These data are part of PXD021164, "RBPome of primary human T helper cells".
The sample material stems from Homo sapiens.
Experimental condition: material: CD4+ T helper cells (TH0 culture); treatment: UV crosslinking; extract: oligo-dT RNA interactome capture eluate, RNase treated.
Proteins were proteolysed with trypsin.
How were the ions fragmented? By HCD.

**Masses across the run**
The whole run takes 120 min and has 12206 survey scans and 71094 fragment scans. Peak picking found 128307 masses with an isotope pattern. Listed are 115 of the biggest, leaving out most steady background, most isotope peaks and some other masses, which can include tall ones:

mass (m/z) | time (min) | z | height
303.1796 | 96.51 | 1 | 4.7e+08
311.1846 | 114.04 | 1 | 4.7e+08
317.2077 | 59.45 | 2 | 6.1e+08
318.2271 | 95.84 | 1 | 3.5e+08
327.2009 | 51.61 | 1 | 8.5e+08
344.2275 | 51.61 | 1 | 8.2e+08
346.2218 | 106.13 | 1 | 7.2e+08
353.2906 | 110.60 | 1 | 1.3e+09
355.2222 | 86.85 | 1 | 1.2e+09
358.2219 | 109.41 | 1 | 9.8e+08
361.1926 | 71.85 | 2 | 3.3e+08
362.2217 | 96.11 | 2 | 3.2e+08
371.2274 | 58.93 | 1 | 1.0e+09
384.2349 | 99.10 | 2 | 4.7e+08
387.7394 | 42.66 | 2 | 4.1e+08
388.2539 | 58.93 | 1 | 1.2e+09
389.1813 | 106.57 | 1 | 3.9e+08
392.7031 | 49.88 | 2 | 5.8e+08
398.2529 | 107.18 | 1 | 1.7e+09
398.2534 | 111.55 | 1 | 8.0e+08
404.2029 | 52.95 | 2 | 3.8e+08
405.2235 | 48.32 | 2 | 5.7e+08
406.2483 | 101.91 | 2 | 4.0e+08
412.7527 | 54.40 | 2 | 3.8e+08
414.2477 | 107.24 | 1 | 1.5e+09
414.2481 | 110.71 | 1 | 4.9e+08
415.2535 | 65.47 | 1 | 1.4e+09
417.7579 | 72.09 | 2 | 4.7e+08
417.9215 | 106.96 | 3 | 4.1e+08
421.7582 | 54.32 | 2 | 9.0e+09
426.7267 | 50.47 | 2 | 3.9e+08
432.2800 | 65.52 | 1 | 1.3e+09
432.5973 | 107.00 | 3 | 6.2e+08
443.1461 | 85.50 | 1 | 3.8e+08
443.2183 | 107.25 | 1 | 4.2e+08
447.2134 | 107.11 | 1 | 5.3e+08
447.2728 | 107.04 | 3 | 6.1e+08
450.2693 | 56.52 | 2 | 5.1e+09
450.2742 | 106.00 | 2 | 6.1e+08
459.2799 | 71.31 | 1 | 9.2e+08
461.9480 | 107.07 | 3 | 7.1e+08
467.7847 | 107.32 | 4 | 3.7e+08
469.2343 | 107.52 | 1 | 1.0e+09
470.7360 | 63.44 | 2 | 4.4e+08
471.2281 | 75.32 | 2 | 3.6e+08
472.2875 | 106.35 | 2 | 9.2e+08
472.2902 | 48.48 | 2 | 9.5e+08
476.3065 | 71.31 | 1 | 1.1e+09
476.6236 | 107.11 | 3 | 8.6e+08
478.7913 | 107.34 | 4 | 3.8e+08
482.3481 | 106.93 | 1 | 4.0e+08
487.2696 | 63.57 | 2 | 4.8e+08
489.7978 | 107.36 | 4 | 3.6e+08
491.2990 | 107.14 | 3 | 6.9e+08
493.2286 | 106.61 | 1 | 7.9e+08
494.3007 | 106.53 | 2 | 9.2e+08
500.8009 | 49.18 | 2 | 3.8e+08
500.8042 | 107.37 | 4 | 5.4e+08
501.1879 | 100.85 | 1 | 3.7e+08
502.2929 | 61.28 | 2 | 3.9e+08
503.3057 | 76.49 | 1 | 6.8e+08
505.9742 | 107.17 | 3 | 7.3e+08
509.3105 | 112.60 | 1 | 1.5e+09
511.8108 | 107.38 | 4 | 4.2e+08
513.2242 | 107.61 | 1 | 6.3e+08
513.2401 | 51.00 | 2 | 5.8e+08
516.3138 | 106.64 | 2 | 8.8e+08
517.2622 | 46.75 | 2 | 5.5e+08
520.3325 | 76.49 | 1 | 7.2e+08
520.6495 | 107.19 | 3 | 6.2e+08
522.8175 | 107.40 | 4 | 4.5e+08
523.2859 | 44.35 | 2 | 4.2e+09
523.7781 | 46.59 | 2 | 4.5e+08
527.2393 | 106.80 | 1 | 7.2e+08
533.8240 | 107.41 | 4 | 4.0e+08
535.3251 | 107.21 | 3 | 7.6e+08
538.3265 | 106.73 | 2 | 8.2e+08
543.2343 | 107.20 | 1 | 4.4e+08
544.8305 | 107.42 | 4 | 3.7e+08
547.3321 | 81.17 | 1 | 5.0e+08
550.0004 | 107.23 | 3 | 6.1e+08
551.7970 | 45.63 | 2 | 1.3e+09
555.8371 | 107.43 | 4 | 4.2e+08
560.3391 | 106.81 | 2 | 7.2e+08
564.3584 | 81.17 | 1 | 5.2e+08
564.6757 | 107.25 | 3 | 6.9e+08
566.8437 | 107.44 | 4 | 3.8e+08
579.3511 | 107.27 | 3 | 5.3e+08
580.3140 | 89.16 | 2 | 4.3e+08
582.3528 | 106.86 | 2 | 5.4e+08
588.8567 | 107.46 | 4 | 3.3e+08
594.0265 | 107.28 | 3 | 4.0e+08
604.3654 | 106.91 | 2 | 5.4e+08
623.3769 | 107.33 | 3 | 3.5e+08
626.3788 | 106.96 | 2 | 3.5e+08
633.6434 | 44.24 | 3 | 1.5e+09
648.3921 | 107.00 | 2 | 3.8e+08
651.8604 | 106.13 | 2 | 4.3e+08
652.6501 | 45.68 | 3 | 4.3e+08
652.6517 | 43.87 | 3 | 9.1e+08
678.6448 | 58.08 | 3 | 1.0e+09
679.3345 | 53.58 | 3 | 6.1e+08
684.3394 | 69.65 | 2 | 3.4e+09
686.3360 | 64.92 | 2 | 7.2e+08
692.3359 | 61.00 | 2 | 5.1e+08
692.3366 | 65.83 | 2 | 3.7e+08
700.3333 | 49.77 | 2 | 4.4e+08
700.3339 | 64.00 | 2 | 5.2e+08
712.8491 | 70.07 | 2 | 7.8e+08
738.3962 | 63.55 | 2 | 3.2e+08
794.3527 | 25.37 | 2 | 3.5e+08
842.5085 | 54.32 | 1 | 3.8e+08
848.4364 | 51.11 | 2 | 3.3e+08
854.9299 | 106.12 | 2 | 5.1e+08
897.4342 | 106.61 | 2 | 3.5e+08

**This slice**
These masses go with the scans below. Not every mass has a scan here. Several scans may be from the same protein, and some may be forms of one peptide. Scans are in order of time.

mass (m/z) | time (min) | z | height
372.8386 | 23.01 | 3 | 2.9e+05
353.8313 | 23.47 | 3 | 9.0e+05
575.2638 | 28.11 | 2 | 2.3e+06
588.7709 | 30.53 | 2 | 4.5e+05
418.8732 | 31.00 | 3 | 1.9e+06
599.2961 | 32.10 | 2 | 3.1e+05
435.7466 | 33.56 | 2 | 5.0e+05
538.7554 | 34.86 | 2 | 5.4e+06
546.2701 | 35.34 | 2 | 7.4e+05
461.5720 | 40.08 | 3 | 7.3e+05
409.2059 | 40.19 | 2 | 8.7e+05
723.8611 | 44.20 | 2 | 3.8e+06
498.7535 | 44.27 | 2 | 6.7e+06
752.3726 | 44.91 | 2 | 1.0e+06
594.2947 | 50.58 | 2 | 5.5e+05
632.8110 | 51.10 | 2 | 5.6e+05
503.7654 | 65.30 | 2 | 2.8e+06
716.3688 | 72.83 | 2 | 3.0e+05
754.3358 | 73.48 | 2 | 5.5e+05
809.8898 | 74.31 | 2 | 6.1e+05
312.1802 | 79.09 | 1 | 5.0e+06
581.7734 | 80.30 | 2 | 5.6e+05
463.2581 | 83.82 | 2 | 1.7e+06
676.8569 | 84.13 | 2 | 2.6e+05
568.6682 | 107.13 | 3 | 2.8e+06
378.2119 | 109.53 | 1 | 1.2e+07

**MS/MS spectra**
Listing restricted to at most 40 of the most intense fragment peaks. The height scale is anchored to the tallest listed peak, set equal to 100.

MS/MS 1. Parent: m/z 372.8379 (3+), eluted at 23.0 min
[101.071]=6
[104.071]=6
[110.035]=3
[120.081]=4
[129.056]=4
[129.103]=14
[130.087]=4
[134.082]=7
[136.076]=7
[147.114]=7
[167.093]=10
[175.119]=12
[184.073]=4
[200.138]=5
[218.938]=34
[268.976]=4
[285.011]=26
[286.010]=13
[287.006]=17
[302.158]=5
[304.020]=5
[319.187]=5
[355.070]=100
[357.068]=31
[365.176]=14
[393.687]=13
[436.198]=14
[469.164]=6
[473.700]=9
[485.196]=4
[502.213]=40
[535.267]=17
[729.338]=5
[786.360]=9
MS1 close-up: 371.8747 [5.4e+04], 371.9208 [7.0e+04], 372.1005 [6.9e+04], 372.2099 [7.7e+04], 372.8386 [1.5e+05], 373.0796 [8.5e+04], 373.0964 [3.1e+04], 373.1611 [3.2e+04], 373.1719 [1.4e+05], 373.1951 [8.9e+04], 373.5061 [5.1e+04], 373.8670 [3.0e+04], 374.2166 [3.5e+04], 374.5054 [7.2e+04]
Ranking:
1. LGC(+57.02)GH(+57.02)VC(+57.02)TR 0.90
Protein: NFX1-type zinc finger-containing protein 1 (ZNFX1, Q9P2E3)
Explained peaks: 175.119 y_1; 365.176 y_5++; 393.687 y_6++; 436.198 y_3; 469.164 GC(+57.02)GH(+57.02) internal; 473.700 y_7++; 502.213 y_8++; 535.267 y_4; 729.338 y_5; 786.360 y_6

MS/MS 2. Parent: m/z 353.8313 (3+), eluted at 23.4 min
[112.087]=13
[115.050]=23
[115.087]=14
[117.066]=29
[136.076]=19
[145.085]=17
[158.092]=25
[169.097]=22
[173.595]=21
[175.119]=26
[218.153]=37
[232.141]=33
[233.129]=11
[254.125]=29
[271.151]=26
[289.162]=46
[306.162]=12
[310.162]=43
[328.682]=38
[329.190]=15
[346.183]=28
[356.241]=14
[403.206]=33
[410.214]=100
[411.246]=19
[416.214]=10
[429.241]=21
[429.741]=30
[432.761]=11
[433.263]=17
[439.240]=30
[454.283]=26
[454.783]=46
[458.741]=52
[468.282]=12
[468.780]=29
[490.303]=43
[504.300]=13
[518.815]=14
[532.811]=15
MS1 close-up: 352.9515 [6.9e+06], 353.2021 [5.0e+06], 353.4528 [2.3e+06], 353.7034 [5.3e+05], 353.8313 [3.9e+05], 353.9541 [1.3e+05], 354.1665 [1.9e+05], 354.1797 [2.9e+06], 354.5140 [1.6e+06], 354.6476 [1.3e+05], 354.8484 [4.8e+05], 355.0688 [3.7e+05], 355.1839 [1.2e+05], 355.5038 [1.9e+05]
Ranking:
1. LGC(+57.02)GHVC(+57.02)TR 0.60
Protein: NFX1-type zinc finger-containing protein 1 (ZNFX1, Q9P2E3), if the peptide is right
Explained peaks: 112.087 immonium R-NH3; 158.092 y_1-NH3; 175.119 y_1

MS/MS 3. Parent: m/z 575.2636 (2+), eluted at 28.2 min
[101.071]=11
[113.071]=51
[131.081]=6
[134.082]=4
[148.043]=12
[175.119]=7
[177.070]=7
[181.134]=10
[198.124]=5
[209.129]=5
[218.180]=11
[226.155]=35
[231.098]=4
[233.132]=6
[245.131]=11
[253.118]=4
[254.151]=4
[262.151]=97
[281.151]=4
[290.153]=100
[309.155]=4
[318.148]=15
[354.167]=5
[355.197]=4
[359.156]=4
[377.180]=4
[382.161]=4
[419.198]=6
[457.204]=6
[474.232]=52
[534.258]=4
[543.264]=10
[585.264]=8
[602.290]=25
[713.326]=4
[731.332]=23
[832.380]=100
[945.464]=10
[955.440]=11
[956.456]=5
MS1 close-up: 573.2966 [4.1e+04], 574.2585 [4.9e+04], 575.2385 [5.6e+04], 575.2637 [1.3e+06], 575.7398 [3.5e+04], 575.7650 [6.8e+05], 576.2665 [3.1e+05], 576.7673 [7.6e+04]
Ranking:
1. (+57.02)-M(+15.99)ITEQPDSR 0.90
Protein: Isoform 2 of Nucleolysin TIAR (TIAL1, Q01085-2)
Explained peaks: 101.071 immonium Q; 175.119 y_1; 177.070 a_1; 231.098 TE internal; 254.151 b_2-CH4SO; 262.151 y_2; 290.153 a_2; 318.148 b_2; 355.197 b_3-CH4SO; 359.156 TEQ internal; 377.180 y_3; 419.198 b_3; 457.204 y_4-NH3; 474.232 y_4; 543.264 precursor-CH4SO++; 585.264 y_5-NH3; 602.290 y_5; 713.326 y_6-H2O; 731.332 y_6; 832.380 y_7; 945.464 y_8

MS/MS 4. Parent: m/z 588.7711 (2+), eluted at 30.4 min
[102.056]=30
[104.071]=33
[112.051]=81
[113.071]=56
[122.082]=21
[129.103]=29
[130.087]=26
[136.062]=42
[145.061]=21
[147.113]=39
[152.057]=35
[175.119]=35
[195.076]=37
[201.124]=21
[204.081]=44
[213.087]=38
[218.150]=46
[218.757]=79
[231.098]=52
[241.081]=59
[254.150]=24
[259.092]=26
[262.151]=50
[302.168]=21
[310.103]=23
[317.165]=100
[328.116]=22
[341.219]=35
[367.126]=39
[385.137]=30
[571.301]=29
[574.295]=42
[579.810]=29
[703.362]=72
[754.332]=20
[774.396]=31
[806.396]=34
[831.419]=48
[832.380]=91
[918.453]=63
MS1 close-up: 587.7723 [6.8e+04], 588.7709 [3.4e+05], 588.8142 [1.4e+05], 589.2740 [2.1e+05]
Ranking:
1. EESGADQELAK 0.99
Protein: NFX1-type zinc finger-containing protein 1 (ZNFX1, Q9P2E3)
Explained peaks: 102.056 a_1; 129.103 y_1-H2O; 130.087 y_1-NH3; 147.113 y_1; 201.124 y_2-NH3; 218.150 y_2; 231.098 a_2; 241.081 b_2-H2O; 259.092 b_2; 328.116 b_3-H2O; 385.137 b_4-H2O; 703.362 y_6; 774.396 y_7; 831.419 y_8; 918.453 y_9

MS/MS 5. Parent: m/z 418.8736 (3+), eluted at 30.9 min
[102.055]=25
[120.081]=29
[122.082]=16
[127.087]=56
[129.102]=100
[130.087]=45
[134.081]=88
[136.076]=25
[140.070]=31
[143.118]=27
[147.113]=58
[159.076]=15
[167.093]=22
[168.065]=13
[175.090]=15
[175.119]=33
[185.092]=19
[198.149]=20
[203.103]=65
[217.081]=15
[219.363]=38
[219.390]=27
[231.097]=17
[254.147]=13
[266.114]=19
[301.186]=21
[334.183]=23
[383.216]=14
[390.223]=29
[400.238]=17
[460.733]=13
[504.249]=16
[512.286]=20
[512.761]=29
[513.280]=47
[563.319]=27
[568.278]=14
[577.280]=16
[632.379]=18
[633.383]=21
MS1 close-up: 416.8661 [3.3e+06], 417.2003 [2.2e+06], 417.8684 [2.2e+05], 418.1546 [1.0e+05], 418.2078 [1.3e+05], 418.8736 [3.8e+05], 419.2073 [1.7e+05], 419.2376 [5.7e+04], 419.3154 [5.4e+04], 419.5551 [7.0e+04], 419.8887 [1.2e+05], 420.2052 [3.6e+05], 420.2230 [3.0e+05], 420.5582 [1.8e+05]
Ranking:
1. TENNDH(+57.02)INLK 0.30
2. TENND(+57.02)HINLK 0.05
Localization is not certain.
Protein: Small ubiquitin-related modifier 2 (SUMO2, P61956), if the peptide is right
Explained peaks (best match): 102.055 immonium E; 129.102 y_1-H2O; 130.087 y_1-NH3; 147.113 y_1; 203.103 a_2; 231.097 b_2; 504.249 y_8-NH3++; 512.761 y_8++; 568.278 y_9-H2O++; 577.280 y_9++

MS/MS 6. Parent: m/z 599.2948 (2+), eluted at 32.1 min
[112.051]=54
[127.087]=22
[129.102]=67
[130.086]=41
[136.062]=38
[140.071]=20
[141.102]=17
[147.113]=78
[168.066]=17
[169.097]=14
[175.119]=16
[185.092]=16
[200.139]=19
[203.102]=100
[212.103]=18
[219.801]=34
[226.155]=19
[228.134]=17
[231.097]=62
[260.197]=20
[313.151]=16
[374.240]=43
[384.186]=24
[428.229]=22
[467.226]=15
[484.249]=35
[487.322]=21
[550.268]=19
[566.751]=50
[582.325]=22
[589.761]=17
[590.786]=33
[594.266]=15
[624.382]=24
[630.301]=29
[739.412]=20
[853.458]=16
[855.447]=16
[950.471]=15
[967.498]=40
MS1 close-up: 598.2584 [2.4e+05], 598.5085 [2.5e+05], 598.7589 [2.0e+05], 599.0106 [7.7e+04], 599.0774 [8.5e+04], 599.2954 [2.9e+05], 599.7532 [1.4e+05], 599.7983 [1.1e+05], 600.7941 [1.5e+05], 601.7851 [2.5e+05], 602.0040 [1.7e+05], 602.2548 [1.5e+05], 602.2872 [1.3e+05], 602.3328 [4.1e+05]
Ranking:
1. TENNDHINLK 0.99
Protein: Small ubiquitin-related modifier 2 (SUMO2, P61956)
Explained peaks: 129.102 y_1-H2O; 130.086 y_1-NH3; 147.113 y_1; 200.139 IN-CO internal; 203.102 a_2; 228.134 IN internal; 231.097 b_2; 260.197 y_2; 374.240 y_3; 484.249 y_8++; 487.322 y_4; 590.786 precursor-NH3++; 624.382 y_5; 739.412 y_6; 853.458 y_7; 950.471 y_8-NH3; 967.498 y_8

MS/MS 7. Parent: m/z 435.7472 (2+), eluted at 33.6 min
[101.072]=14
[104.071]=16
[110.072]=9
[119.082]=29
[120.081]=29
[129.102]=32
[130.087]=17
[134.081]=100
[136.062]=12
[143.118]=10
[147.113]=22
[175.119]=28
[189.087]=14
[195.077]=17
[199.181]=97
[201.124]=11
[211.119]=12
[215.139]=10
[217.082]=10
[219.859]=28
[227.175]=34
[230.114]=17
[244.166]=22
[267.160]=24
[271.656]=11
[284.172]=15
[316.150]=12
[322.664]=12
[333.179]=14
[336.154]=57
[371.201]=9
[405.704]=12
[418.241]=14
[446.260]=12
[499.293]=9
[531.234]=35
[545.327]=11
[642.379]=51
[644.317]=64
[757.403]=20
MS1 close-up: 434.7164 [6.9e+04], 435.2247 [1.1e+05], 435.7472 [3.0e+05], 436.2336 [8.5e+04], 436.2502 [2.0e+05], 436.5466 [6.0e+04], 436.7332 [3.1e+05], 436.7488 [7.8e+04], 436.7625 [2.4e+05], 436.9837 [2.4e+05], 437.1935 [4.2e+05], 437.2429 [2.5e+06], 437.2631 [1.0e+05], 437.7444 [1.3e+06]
Ranking:
1. LLIC(+57.02)SHK 0.99
Protein: NFX1-type zinc finger-containing protein 1 (ZNFX1, Q9P2E3)
Explained peaks: 110.072 immonium H; 129.102 y_1-H2O; 130.087 y_1-NH3; 147.113 y_1; 199.181 a_2; 227.175 b_2; 284.172 y_2; 322.664 y_5++; 371.201 y_3; 531.234 y_4; 644.317 y_5; 757.403 y_6

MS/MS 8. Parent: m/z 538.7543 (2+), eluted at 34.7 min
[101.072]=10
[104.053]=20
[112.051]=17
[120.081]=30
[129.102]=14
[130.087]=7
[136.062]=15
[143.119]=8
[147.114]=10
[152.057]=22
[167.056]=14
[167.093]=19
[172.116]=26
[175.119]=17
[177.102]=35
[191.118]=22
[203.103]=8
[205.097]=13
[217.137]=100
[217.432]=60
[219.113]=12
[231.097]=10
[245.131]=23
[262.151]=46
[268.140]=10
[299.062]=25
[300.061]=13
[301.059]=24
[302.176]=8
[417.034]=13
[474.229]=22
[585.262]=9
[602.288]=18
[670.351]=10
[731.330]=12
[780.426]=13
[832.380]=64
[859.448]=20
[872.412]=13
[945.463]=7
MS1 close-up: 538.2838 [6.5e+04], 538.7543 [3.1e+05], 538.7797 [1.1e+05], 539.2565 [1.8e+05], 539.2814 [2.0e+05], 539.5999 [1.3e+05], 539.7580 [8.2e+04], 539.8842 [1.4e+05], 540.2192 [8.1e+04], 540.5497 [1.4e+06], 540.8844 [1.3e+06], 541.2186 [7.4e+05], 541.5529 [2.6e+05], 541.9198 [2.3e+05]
Compared with scan 3, the neutral mass is about 73.02 Da lighter. Shared peaks include scan 3's y_1, y_2, y_4, y_5, y_6, y_7 and y_8. Moved by the same mass: scan 3's b_2 to 245.131.
Ranking:
1. MITEQPDSR 0.99
Protein: Isoform 2 of Nucleolysin TIAR (TIAL1, Q01085-2)
Explained peaks: 101.072 immonium Q; 104.053 immonium M; 175.119 y_1; 203.103 TE-CO internal; 217.137 a_2; 231.097 TE internal; 245.131 b_2; 262.151 y_2; 474.229 y_4; 602.288 y_5; 731.330 y_6; 832.380 y_7; 945.463 y_8

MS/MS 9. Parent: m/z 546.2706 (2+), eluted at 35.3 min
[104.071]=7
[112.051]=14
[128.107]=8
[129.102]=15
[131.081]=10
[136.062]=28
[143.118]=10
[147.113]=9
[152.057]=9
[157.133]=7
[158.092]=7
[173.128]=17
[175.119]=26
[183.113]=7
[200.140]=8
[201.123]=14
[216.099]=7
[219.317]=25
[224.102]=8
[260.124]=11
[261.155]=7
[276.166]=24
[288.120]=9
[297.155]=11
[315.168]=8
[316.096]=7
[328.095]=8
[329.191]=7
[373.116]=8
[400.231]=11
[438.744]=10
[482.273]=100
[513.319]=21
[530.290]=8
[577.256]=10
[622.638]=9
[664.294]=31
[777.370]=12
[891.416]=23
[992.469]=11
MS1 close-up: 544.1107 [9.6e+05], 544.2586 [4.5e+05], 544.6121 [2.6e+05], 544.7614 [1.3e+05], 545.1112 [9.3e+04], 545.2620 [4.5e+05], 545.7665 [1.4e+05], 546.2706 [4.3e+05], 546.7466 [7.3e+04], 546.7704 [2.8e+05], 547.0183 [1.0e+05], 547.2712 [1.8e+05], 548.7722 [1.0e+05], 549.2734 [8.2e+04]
Ranking:
1. VTNLSE(+57.02)DTR 0.45
2. VTNLSED(+57.02)TR 0.30
Localization is not certain.
Protein: Eukaryotic translation initiation factor 3 subunit G (EIF3G, O75821), if the peptide is right
Explained peaks (best match): 158.092 y_1-NH3; 173.128 a_2; 175.119 y_1; 183.113 b_2-H2O; 201.123 b_2; 276.166 y_2; 297.155 b_3-H2O; 315.168 b_3; 577.256 y_4; 664.294 y_5; 777.370 y_6; 891.416 y_7; 992.469 y_8

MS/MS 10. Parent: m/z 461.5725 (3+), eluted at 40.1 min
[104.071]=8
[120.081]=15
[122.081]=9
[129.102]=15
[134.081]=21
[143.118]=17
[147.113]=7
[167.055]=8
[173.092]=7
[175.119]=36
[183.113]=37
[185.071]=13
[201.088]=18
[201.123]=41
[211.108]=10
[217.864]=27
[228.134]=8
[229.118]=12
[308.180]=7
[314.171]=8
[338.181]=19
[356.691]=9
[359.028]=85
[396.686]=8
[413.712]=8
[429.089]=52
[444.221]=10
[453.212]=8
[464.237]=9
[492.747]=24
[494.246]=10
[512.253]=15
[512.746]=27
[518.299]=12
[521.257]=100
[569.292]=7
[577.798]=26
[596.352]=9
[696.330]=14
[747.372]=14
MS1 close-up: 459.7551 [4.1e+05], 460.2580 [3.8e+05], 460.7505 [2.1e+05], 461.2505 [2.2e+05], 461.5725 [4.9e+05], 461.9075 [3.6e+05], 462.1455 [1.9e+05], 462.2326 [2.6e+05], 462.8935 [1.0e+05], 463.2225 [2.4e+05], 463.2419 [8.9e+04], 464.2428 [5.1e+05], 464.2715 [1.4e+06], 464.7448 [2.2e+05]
Ranking:
1. EVIGGTNH(+57.02)TLER 0.85
Protein: NFX1-type zinc finger-containing protein 1 (ZNFX1, Q9P2E3)
Explained peaks: 175.119 y_1; 201.123 a_2; 211.108 b_2-H2O; 228.134 IGG internal; 229.118 b_2; 356.691 y_5++; 413.712 y_6++; 464.237 y_7++; 492.747 y_8++; 512.253 y_9-H2O++; 512.746 y_9-NH3++; 518.299 y_4; 521.257 y_9++; 569.292 y_10-NH3++; 577.798 y_10++

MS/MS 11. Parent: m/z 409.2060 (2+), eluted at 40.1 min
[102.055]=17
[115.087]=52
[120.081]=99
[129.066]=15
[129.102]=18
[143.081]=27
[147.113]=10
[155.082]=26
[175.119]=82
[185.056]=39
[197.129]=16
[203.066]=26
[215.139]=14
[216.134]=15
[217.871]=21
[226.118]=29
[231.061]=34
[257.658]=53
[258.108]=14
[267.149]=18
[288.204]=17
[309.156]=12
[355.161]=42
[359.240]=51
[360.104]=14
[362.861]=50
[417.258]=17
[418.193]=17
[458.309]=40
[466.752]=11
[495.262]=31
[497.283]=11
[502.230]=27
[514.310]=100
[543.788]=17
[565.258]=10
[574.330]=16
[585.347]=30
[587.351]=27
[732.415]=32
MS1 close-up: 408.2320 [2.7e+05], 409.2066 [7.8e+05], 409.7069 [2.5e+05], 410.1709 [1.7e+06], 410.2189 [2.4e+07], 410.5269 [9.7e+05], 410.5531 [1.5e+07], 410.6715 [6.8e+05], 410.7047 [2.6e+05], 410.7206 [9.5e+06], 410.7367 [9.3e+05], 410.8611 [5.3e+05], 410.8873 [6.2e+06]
Ranking:
1. DDEVAIR 0.98
Protein: NFX1-type zinc finger-containing protein 1 (ZNFX1, Q9P2E3)
Explained peaks: 102.055 immonium E; 175.119 y_1; 203.066 a_2; 231.061 b_2; 288.204 y_2; 359.240 y_3; 360.104 b_3; 458.309 y_4; 587.351 y_5

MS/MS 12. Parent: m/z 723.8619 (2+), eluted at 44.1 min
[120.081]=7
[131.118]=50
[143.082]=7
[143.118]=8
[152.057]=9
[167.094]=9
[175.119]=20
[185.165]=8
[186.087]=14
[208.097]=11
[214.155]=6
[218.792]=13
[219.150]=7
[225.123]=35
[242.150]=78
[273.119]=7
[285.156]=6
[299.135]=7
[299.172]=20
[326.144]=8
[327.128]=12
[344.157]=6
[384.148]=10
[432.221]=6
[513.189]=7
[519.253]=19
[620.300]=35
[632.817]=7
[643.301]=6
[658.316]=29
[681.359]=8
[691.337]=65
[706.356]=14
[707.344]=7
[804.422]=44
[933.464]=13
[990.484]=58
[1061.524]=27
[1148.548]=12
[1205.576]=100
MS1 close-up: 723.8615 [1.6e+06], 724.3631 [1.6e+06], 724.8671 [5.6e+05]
Ranking:
1. IQGSAGEIATSQER 0.99
Protein: NFX1-type zinc finger-containing protein 1 (ZNFX1, Q9P2E3)
Explained peaks: 175.119 y_1; 186.087 QG internal; 214.155 a_2; 225.123 b_2-NH3; 242.150 b_2; 273.119 QGS internal; 299.172 b_3; 344.157 QGSA internal; 432.221 y_3; 519.253 y_4; 620.300 y_5; 643.301 b_7; 658.316 y_13-H2O++; 691.337 y_6; 804.422 y_7; 933.464 y_8; 990.484 y_9; 1061.524 y_10; 1148.548 y_11; 1205.576 y_12

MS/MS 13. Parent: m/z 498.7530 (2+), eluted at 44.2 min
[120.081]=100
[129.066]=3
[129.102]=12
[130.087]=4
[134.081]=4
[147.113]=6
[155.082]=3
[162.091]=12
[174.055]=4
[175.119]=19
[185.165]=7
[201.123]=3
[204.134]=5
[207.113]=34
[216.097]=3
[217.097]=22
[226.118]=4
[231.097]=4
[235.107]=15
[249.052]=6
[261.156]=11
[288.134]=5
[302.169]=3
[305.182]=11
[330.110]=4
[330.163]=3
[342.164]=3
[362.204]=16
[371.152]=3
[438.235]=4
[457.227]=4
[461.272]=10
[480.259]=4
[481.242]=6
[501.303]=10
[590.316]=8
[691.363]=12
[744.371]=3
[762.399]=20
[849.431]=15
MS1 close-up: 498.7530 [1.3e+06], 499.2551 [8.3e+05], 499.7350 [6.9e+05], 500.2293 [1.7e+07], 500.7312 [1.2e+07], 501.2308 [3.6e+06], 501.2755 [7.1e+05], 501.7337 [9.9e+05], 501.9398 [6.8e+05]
Ranking:
1. FSATEVTNK 0.99
Protein: Cell cycle and apoptosis regulator protein 2 (CCAR2, Q8N163)
Explained peaks: 120.081 immonium F; 129.102 y_1-H2O; 130.087 y_1-NH3; 147.113 y_1; 201.123 VT internal; 207.113 a_2; 216.097 TN internal; 217.097 b_2-H2O; 231.097 TE internal; 235.107 b_2; 261.156 y_2; 288.134 b_3-H2O; 362.204 y_3; 461.272 y_4; 590.316 y_5; 691.363 y_6; 762.399 y_7; 849.431 y_8

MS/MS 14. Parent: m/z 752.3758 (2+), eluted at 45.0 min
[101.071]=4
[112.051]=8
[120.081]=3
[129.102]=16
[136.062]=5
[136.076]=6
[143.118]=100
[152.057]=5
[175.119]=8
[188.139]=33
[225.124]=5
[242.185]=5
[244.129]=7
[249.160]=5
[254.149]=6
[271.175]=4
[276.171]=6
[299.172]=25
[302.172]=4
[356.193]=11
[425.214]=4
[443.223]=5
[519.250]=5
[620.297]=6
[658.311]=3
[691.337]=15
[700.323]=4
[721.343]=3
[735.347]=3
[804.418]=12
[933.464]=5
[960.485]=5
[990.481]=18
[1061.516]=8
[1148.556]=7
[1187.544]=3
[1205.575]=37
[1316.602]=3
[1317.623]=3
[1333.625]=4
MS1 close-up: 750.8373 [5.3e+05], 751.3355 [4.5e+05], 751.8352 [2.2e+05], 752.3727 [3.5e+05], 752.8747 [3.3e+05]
Against scan 12, the neutral mass is about 57.03 Da heavier. The peaks in common include that scan's y_5, y_6, y_7, y_8, y_9, y_10, y_11 and y_12. Moved by the same mass: that scan's b_2 to 299.172, b_3 to 356.193, b_7 to 700.323.
Ranking:
1. (+57.02)-IQGSAGEIATSQER 0.85
Protein: NFX1-type zinc finger-containing protein 1 (ZNFX1, Q9P2E3)
Explained peaks: 101.071 immonium Q; 143.118 a_1; 175.119 y_1; 271.175 a_2; 299.172 b_2; 356.193 b_3; 425.214 b_4-H2O; 443.223 b_4; 519.250 y_4; 620.297 y_5; 658.311 y_13-H2O++; 691.337 y_6; 700.323 b_7; 804.418 y_7; 933.464 y_8; 990.481 y_9; 1061.516 y_10; 1148.556 y_11; 1187.544 y_12-H2O; 1205.575 y_12; 1316.602 y_13-NH3; 1333.625 y_13

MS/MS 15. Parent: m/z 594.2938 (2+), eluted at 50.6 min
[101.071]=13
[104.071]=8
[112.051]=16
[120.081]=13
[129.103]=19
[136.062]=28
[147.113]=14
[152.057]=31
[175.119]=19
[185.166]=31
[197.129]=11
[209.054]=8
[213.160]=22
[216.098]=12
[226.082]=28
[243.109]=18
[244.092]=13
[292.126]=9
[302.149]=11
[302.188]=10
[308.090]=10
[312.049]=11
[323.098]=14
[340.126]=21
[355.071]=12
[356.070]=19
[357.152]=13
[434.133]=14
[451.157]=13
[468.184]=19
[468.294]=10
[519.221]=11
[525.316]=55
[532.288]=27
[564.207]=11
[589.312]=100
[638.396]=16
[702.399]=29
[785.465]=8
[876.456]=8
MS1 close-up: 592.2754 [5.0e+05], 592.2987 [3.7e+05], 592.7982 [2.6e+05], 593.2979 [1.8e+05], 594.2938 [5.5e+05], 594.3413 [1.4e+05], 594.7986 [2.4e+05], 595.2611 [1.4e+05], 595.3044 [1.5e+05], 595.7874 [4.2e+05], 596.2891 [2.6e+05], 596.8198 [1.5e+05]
Ranking:
1. ENNQIGPM(+15.99)LR 0.99
Protein: NFX1-type zinc finger-containing protein 1 (ZNFX1, Q9P2E3)
Explained peaks: 101.071 immonium Q; 175.119 y_1; 216.098 a_2; 226.082 b_2-H2O; 244.092 b_2; 340.126 b_3-H2O; 357.152 NNQ internal; 468.184 b_4-H2O; 468.294 y_4-CH4SO; 525.316 y_5-CH4SO; 532.288 y_4; 589.312 y_5; 638.396 y_6-CH4SO; 702.399 y_6

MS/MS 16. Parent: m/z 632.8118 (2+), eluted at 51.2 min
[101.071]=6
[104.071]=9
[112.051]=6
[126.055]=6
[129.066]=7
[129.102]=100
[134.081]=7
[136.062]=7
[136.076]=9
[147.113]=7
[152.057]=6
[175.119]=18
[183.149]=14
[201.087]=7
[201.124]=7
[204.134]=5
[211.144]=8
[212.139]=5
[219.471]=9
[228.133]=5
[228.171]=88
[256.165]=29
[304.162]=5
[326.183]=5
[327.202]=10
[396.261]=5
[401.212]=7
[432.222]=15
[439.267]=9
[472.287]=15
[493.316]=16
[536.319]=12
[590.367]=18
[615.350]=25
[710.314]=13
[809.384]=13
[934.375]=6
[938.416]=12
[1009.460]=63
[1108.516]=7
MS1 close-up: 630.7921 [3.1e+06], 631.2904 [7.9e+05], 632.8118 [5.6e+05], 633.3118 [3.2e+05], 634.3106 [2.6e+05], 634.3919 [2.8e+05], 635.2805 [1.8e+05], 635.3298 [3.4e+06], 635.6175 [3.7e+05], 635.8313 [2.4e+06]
Ranking:
1. (+57.02)-VVAEVYDQER 0.80
Protein: Poly(U)-binding-splicing factor PUF60 (PUF60, Q9UHX1), if the peptide is right
Explained peaks: 101.071 immonium Q; 129.102 a_1; 136.076 immonium Y; 175.119 y_1; 201.087 AE internal; 228.171 a_2; 256.165 b_2; 304.162 y_2; 327.202 b_3; 432.222 y_3; 710.314 y_5; 809.384 y_6; 938.416 y_7; 1009.460 y_8; 1108.516 y_9

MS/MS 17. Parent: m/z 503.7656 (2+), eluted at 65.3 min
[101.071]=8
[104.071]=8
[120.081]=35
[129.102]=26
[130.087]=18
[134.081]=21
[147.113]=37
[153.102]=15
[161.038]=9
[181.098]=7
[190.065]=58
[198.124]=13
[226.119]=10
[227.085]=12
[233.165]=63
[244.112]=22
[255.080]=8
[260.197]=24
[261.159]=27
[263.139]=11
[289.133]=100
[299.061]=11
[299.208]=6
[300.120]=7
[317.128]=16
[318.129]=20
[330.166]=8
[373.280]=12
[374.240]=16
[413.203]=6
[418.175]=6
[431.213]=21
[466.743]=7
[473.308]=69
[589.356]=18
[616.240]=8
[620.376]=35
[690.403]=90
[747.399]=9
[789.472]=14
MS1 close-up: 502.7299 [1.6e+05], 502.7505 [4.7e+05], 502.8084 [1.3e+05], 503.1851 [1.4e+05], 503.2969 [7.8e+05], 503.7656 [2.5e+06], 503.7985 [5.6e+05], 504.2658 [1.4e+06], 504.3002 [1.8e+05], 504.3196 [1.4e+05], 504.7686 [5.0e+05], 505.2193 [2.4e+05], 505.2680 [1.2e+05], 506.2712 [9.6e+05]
Ranking:
1. (+57.02)-C(+57.02)VTSELLK 0.75
Protein: Eukaryotic translation initiation factor 3 subunit G (EIF3G, O75821), if the peptide is right
Explained peaks: 129.102 y_1-H2O; 130.087 y_1-NH3; 147.113 y_1; 190.065 a_1; 260.197 y_2; 289.133 a_2; 300.120 TSE-H2O internal; 317.128 b_2; 318.129 TSE internal; 330.166 SEL internal; 373.280 y_3; 418.175 b_3; 431.213 TSEL internal; 589.356 y_5; 616.240 b_5-H2O; 690.403 y_6; 789.472 y_7

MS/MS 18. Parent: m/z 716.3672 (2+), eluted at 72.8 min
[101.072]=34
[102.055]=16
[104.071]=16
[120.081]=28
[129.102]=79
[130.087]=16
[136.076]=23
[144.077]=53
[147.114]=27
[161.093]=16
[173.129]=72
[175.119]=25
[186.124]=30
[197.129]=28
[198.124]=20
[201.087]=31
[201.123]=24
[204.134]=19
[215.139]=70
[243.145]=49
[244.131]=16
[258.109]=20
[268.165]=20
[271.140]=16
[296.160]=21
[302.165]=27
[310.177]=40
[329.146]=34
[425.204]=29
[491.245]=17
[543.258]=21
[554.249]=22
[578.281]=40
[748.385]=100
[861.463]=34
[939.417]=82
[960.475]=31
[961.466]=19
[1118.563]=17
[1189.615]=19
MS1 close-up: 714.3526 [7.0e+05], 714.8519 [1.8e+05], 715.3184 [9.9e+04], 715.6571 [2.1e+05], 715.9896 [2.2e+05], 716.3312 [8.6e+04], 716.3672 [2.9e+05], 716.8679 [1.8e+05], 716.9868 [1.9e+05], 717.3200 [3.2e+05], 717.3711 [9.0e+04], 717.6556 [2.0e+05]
Ranking:
1. ELAEQLGLSTGE(+57.02)K 0.70
Protein: Eukaryotic translation initiation factor 3 subunit G (EIF3G, O75821), if the peptide is right
Explained peaks: 101.072 immonium Q; 102.055 a_1; 129.102 y_1-H2O; 130.087 y_1-NH3; 147.114 y_1; 215.139 a_2; 296.160 b_3-H2O; 329.146 AEQ internal; 425.204 b_4-H2O; 491.245 y_4; 554.249 b_5-NH3; 578.281 y_5; 748.385 y_7; 861.463 y_8; 1118.563 y_10; 1189.615 y_11

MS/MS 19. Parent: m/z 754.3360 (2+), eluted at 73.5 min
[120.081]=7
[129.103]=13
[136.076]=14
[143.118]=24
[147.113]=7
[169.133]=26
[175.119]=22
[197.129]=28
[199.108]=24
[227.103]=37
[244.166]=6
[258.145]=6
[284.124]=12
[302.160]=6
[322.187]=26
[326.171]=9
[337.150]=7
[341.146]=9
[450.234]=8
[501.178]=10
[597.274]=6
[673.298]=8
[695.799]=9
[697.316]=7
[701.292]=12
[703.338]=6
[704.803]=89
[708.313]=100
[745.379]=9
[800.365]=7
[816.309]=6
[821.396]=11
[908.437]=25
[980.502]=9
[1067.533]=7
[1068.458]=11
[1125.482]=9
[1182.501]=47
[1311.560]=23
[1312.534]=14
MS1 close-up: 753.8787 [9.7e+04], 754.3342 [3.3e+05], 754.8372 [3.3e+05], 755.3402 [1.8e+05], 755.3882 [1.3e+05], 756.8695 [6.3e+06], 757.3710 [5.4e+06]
Ranking:
1. VPEGGC(+57.02)SLPC(+57.02)EFR 0.99
Protein: NFX1-type zinc finger-containing protein 1 (ZNFX1, Q9P2E3)
Explained peaks: 120.081 immonium F; 169.133 a_2; 175.119 y_1; 197.129 b_2; 199.108 PE-CO internal; 227.103 PE internal; 284.124 PEG internal; 322.187 y_2; 326.171 b_3; 341.146 PEGG internal; 501.178 PEGGC(+57.02) internal; 695.799 y_12-H2O++; 704.803 y_12++; 708.313 y_5; 800.365 b_8; 821.396 y_6; 908.437 y_7; 1068.458 y_8; 1125.482 y_9; 1182.501 y_10

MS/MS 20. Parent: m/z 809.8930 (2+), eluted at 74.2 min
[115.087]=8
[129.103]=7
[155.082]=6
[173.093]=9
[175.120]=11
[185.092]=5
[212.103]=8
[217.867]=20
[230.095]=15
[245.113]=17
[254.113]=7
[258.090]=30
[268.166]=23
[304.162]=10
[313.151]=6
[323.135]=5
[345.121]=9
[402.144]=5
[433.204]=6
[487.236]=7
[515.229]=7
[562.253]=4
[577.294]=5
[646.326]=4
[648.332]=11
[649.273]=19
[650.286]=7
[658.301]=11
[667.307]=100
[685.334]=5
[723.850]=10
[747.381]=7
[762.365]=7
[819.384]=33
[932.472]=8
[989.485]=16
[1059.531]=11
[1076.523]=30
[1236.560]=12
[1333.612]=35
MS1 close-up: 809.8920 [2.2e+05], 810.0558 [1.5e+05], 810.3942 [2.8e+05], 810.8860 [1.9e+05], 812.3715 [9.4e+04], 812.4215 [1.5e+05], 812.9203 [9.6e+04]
Ranking:
1. ATLPC(+57.02)SGLGISEEER 0.99
Protein: NFX1-type zinc finger-containing protein 1 (ZNFX1, Q9P2E3)
Explained peaks: 155.082 b_2-H2O; 173.093 b_2; 175.120 y_1; 230.095 PC(+57.02)-CO internal; 258.090 PC(+57.02) internal; 268.166 b_3-H2O; 304.162 y_2; 345.121 PC(+57.02)S internal; 402.144 PC(+57.02)SG internal; 433.204 y_3; 515.229 PC(+57.02)SGL internal; 562.253 y_4; 649.273 y_5; 658.301 y_12-H2O++; 667.307 y_12++; 723.850 y_13++; 762.365 y_6; 819.384 y_7; 932.472 y_8; 989.485 y_9; 1076.523 y_10; 1236.560 y_11; 1333.612 y_12

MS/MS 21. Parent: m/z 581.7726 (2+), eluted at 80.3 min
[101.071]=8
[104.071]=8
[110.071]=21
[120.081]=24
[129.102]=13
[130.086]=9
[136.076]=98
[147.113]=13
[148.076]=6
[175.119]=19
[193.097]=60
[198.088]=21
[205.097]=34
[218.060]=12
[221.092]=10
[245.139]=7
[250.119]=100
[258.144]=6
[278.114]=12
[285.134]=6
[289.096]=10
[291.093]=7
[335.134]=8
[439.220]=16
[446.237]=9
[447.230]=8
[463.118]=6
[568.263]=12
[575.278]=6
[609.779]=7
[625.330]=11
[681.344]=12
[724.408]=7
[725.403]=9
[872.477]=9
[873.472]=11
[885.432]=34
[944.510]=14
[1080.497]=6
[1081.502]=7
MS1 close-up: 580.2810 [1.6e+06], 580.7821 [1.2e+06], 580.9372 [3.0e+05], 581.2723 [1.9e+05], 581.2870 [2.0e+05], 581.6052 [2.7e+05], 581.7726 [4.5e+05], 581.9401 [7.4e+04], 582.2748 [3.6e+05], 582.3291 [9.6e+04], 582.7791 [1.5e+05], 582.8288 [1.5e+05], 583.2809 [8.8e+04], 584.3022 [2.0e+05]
Ranking:
1. (+57.02)-GYGFIEYEK 0.65
Protein: Poly(U)-binding-splicing factor PUF60 (PUF60, Q9UHX1), if the peptide is right
Explained peaks: 120.081 immonium F; 129.102 y_1-H2O; 130.086 y_1-NH3; 136.076 immonium Y; 147.113 y_1; 193.097 YG-CO internal; 205.097 GF internal; 221.092 YG internal; 250.119 a_2; 258.144 y_2-H2O; 278.114 b_2; 335.134 b_3; 439.220 y_3; 568.263 y_4; 681.344 y_5; 885.432 y_7

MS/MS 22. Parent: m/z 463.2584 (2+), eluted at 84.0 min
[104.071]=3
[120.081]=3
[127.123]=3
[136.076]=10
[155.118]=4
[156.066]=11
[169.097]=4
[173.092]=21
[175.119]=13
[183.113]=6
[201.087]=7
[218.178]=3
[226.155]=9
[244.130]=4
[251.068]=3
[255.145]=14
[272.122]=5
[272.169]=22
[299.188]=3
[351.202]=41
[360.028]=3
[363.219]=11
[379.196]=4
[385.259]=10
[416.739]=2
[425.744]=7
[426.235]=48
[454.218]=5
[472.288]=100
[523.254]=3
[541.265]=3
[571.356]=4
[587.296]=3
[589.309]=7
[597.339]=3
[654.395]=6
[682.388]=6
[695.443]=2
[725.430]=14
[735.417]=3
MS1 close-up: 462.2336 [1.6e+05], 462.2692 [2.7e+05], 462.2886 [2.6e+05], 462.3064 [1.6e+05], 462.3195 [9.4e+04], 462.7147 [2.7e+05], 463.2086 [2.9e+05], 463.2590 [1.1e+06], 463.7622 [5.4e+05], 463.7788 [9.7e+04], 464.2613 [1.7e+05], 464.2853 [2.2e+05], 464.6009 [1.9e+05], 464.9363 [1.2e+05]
Ranking:
1. AEAT(-18.01)VIPSR 0.85
Protein: Membrane-spanning 4-domains subfamily A member 10 (MS4A10, Q96PG2)
Explained peaks: 155.118 T(-18.01)V-CO internal; 173.092 a_2; 175.119 y_1; 183.113 T(-18.01)V internal; 201.087 b_2; 244.130 a_3; 272.122 b_3; 363.219 y_7++; 472.288 y_4; 571.356 y_5; 654.395 y_6; 725.430 y_7

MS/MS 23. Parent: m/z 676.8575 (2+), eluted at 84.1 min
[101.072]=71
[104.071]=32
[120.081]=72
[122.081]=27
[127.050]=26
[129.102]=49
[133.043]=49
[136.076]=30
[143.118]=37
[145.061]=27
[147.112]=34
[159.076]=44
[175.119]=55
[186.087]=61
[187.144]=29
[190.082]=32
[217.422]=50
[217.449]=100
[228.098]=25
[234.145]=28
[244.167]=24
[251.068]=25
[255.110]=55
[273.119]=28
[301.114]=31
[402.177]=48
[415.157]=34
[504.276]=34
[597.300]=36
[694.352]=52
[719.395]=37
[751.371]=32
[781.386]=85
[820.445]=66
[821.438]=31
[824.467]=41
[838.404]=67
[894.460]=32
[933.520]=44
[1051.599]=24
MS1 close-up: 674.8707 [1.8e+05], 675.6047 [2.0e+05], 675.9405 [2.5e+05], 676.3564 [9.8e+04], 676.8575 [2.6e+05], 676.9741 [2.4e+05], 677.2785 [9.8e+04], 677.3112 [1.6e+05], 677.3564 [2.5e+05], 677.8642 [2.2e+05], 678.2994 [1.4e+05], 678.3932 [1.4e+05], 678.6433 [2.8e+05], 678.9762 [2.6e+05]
Ranking:
1. (+57.02)-AGSFITGIDVTSK 0.70
Protein: Nuclear cap-binding protein subunit 3 (NCBP3, Q53F19), if the peptide is right
Explained peaks: 101.072 a_1; 120.081 immonium F; 129.102 y_1-H2O; 147.112 y_1; 186.087 b_2; 234.145 y_2; 255.110 b_3-H2O; 273.119 b_3; 402.177 b_4-H2O; 719.395 y_7; 820.445 y_8; 933.520 y_9

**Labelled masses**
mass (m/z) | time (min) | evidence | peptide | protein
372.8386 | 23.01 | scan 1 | LGC(+57.02)GH(+57.02)VC(+57.02)TR | ZNFX1
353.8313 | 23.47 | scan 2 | LGC(+57.02)GHVC(+57.02)TR (uncertain) | ZNFX1, if the peptide is right
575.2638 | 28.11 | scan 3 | (+57.02)-M(+15.99)ITEQPDSR | TIAL1
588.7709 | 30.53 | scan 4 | EESGADQELAK | ZNFX1
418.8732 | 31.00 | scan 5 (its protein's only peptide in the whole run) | TENNDH(+57.02)INLK (only a guess) | SUMO2, if the peptide is right (rests on one peptide)
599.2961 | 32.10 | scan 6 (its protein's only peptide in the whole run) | TENNDHINLK | SUMO2 (rests on one peptide)
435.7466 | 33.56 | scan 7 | LLIC(+57.02)SHK | ZNFX1
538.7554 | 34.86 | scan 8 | MITEQPDSR | TIAL1
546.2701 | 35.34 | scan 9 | VTNLSE(+57.02)DTR (only a guess) | EIF3G, if the peptide is right
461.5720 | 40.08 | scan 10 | EVIGGTNH(+57.02)TLER | ZNFX1
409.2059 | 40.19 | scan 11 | DDEVAIR | ZNFX1
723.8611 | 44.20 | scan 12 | IQGSAGEIATSQER | ZNFX1
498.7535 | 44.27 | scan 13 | FSATEVTNK | CCAR2
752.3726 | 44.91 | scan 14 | (+57.02)-IQGSAGEIATSQER | ZNFX1
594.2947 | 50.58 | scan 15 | ENNQIGPM(+15.99)LR | ZNFX1
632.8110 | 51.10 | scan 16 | (+57.02)-VVAEVYDQER (uncertain) | PUF60, if the peptide is right
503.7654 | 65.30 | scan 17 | (+57.02)-C(+57.02)VTSELLK (uncertain) | EIF3G, if the peptide is right
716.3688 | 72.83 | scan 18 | ELAEQLGLSTGE(+57.02)K (uncertain) | EIF3G, if the peptide is right
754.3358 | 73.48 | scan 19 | VPEGGC(+57.02)SLPC(+57.02)EFR | ZNFX1
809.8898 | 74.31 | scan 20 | ATLPC(+57.02)SGLGISEEER | ZNFX1
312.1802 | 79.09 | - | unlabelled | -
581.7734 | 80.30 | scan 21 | (+57.02)-GYGFIEYEK (uncertain) | PUF60, if the peptide is right
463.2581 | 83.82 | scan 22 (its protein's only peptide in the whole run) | AEAT(-18.01)VIPSR | MS4A10 (rests on one peptide)
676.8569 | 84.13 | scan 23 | (+57.02)-AGSFITGIDVTSK (uncertain) | NCBP3, if the peptide is right
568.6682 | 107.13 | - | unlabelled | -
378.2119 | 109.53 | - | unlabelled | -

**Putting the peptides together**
- Scans 1, 4, 7, 10, 11, 12, 14, 15, 19 and 20: 9 peptides of NFX1-type zinc finger-containing protein 1 (ZNFX1, Q9P2E3). These scans cover residues 852-862, 1252-1261, 1283-1304, 1468-1474, 1609-1615, 1650-1663, 1818-1832 and 1874-1885 of its 1918 residues. Scan 2 may belong here too.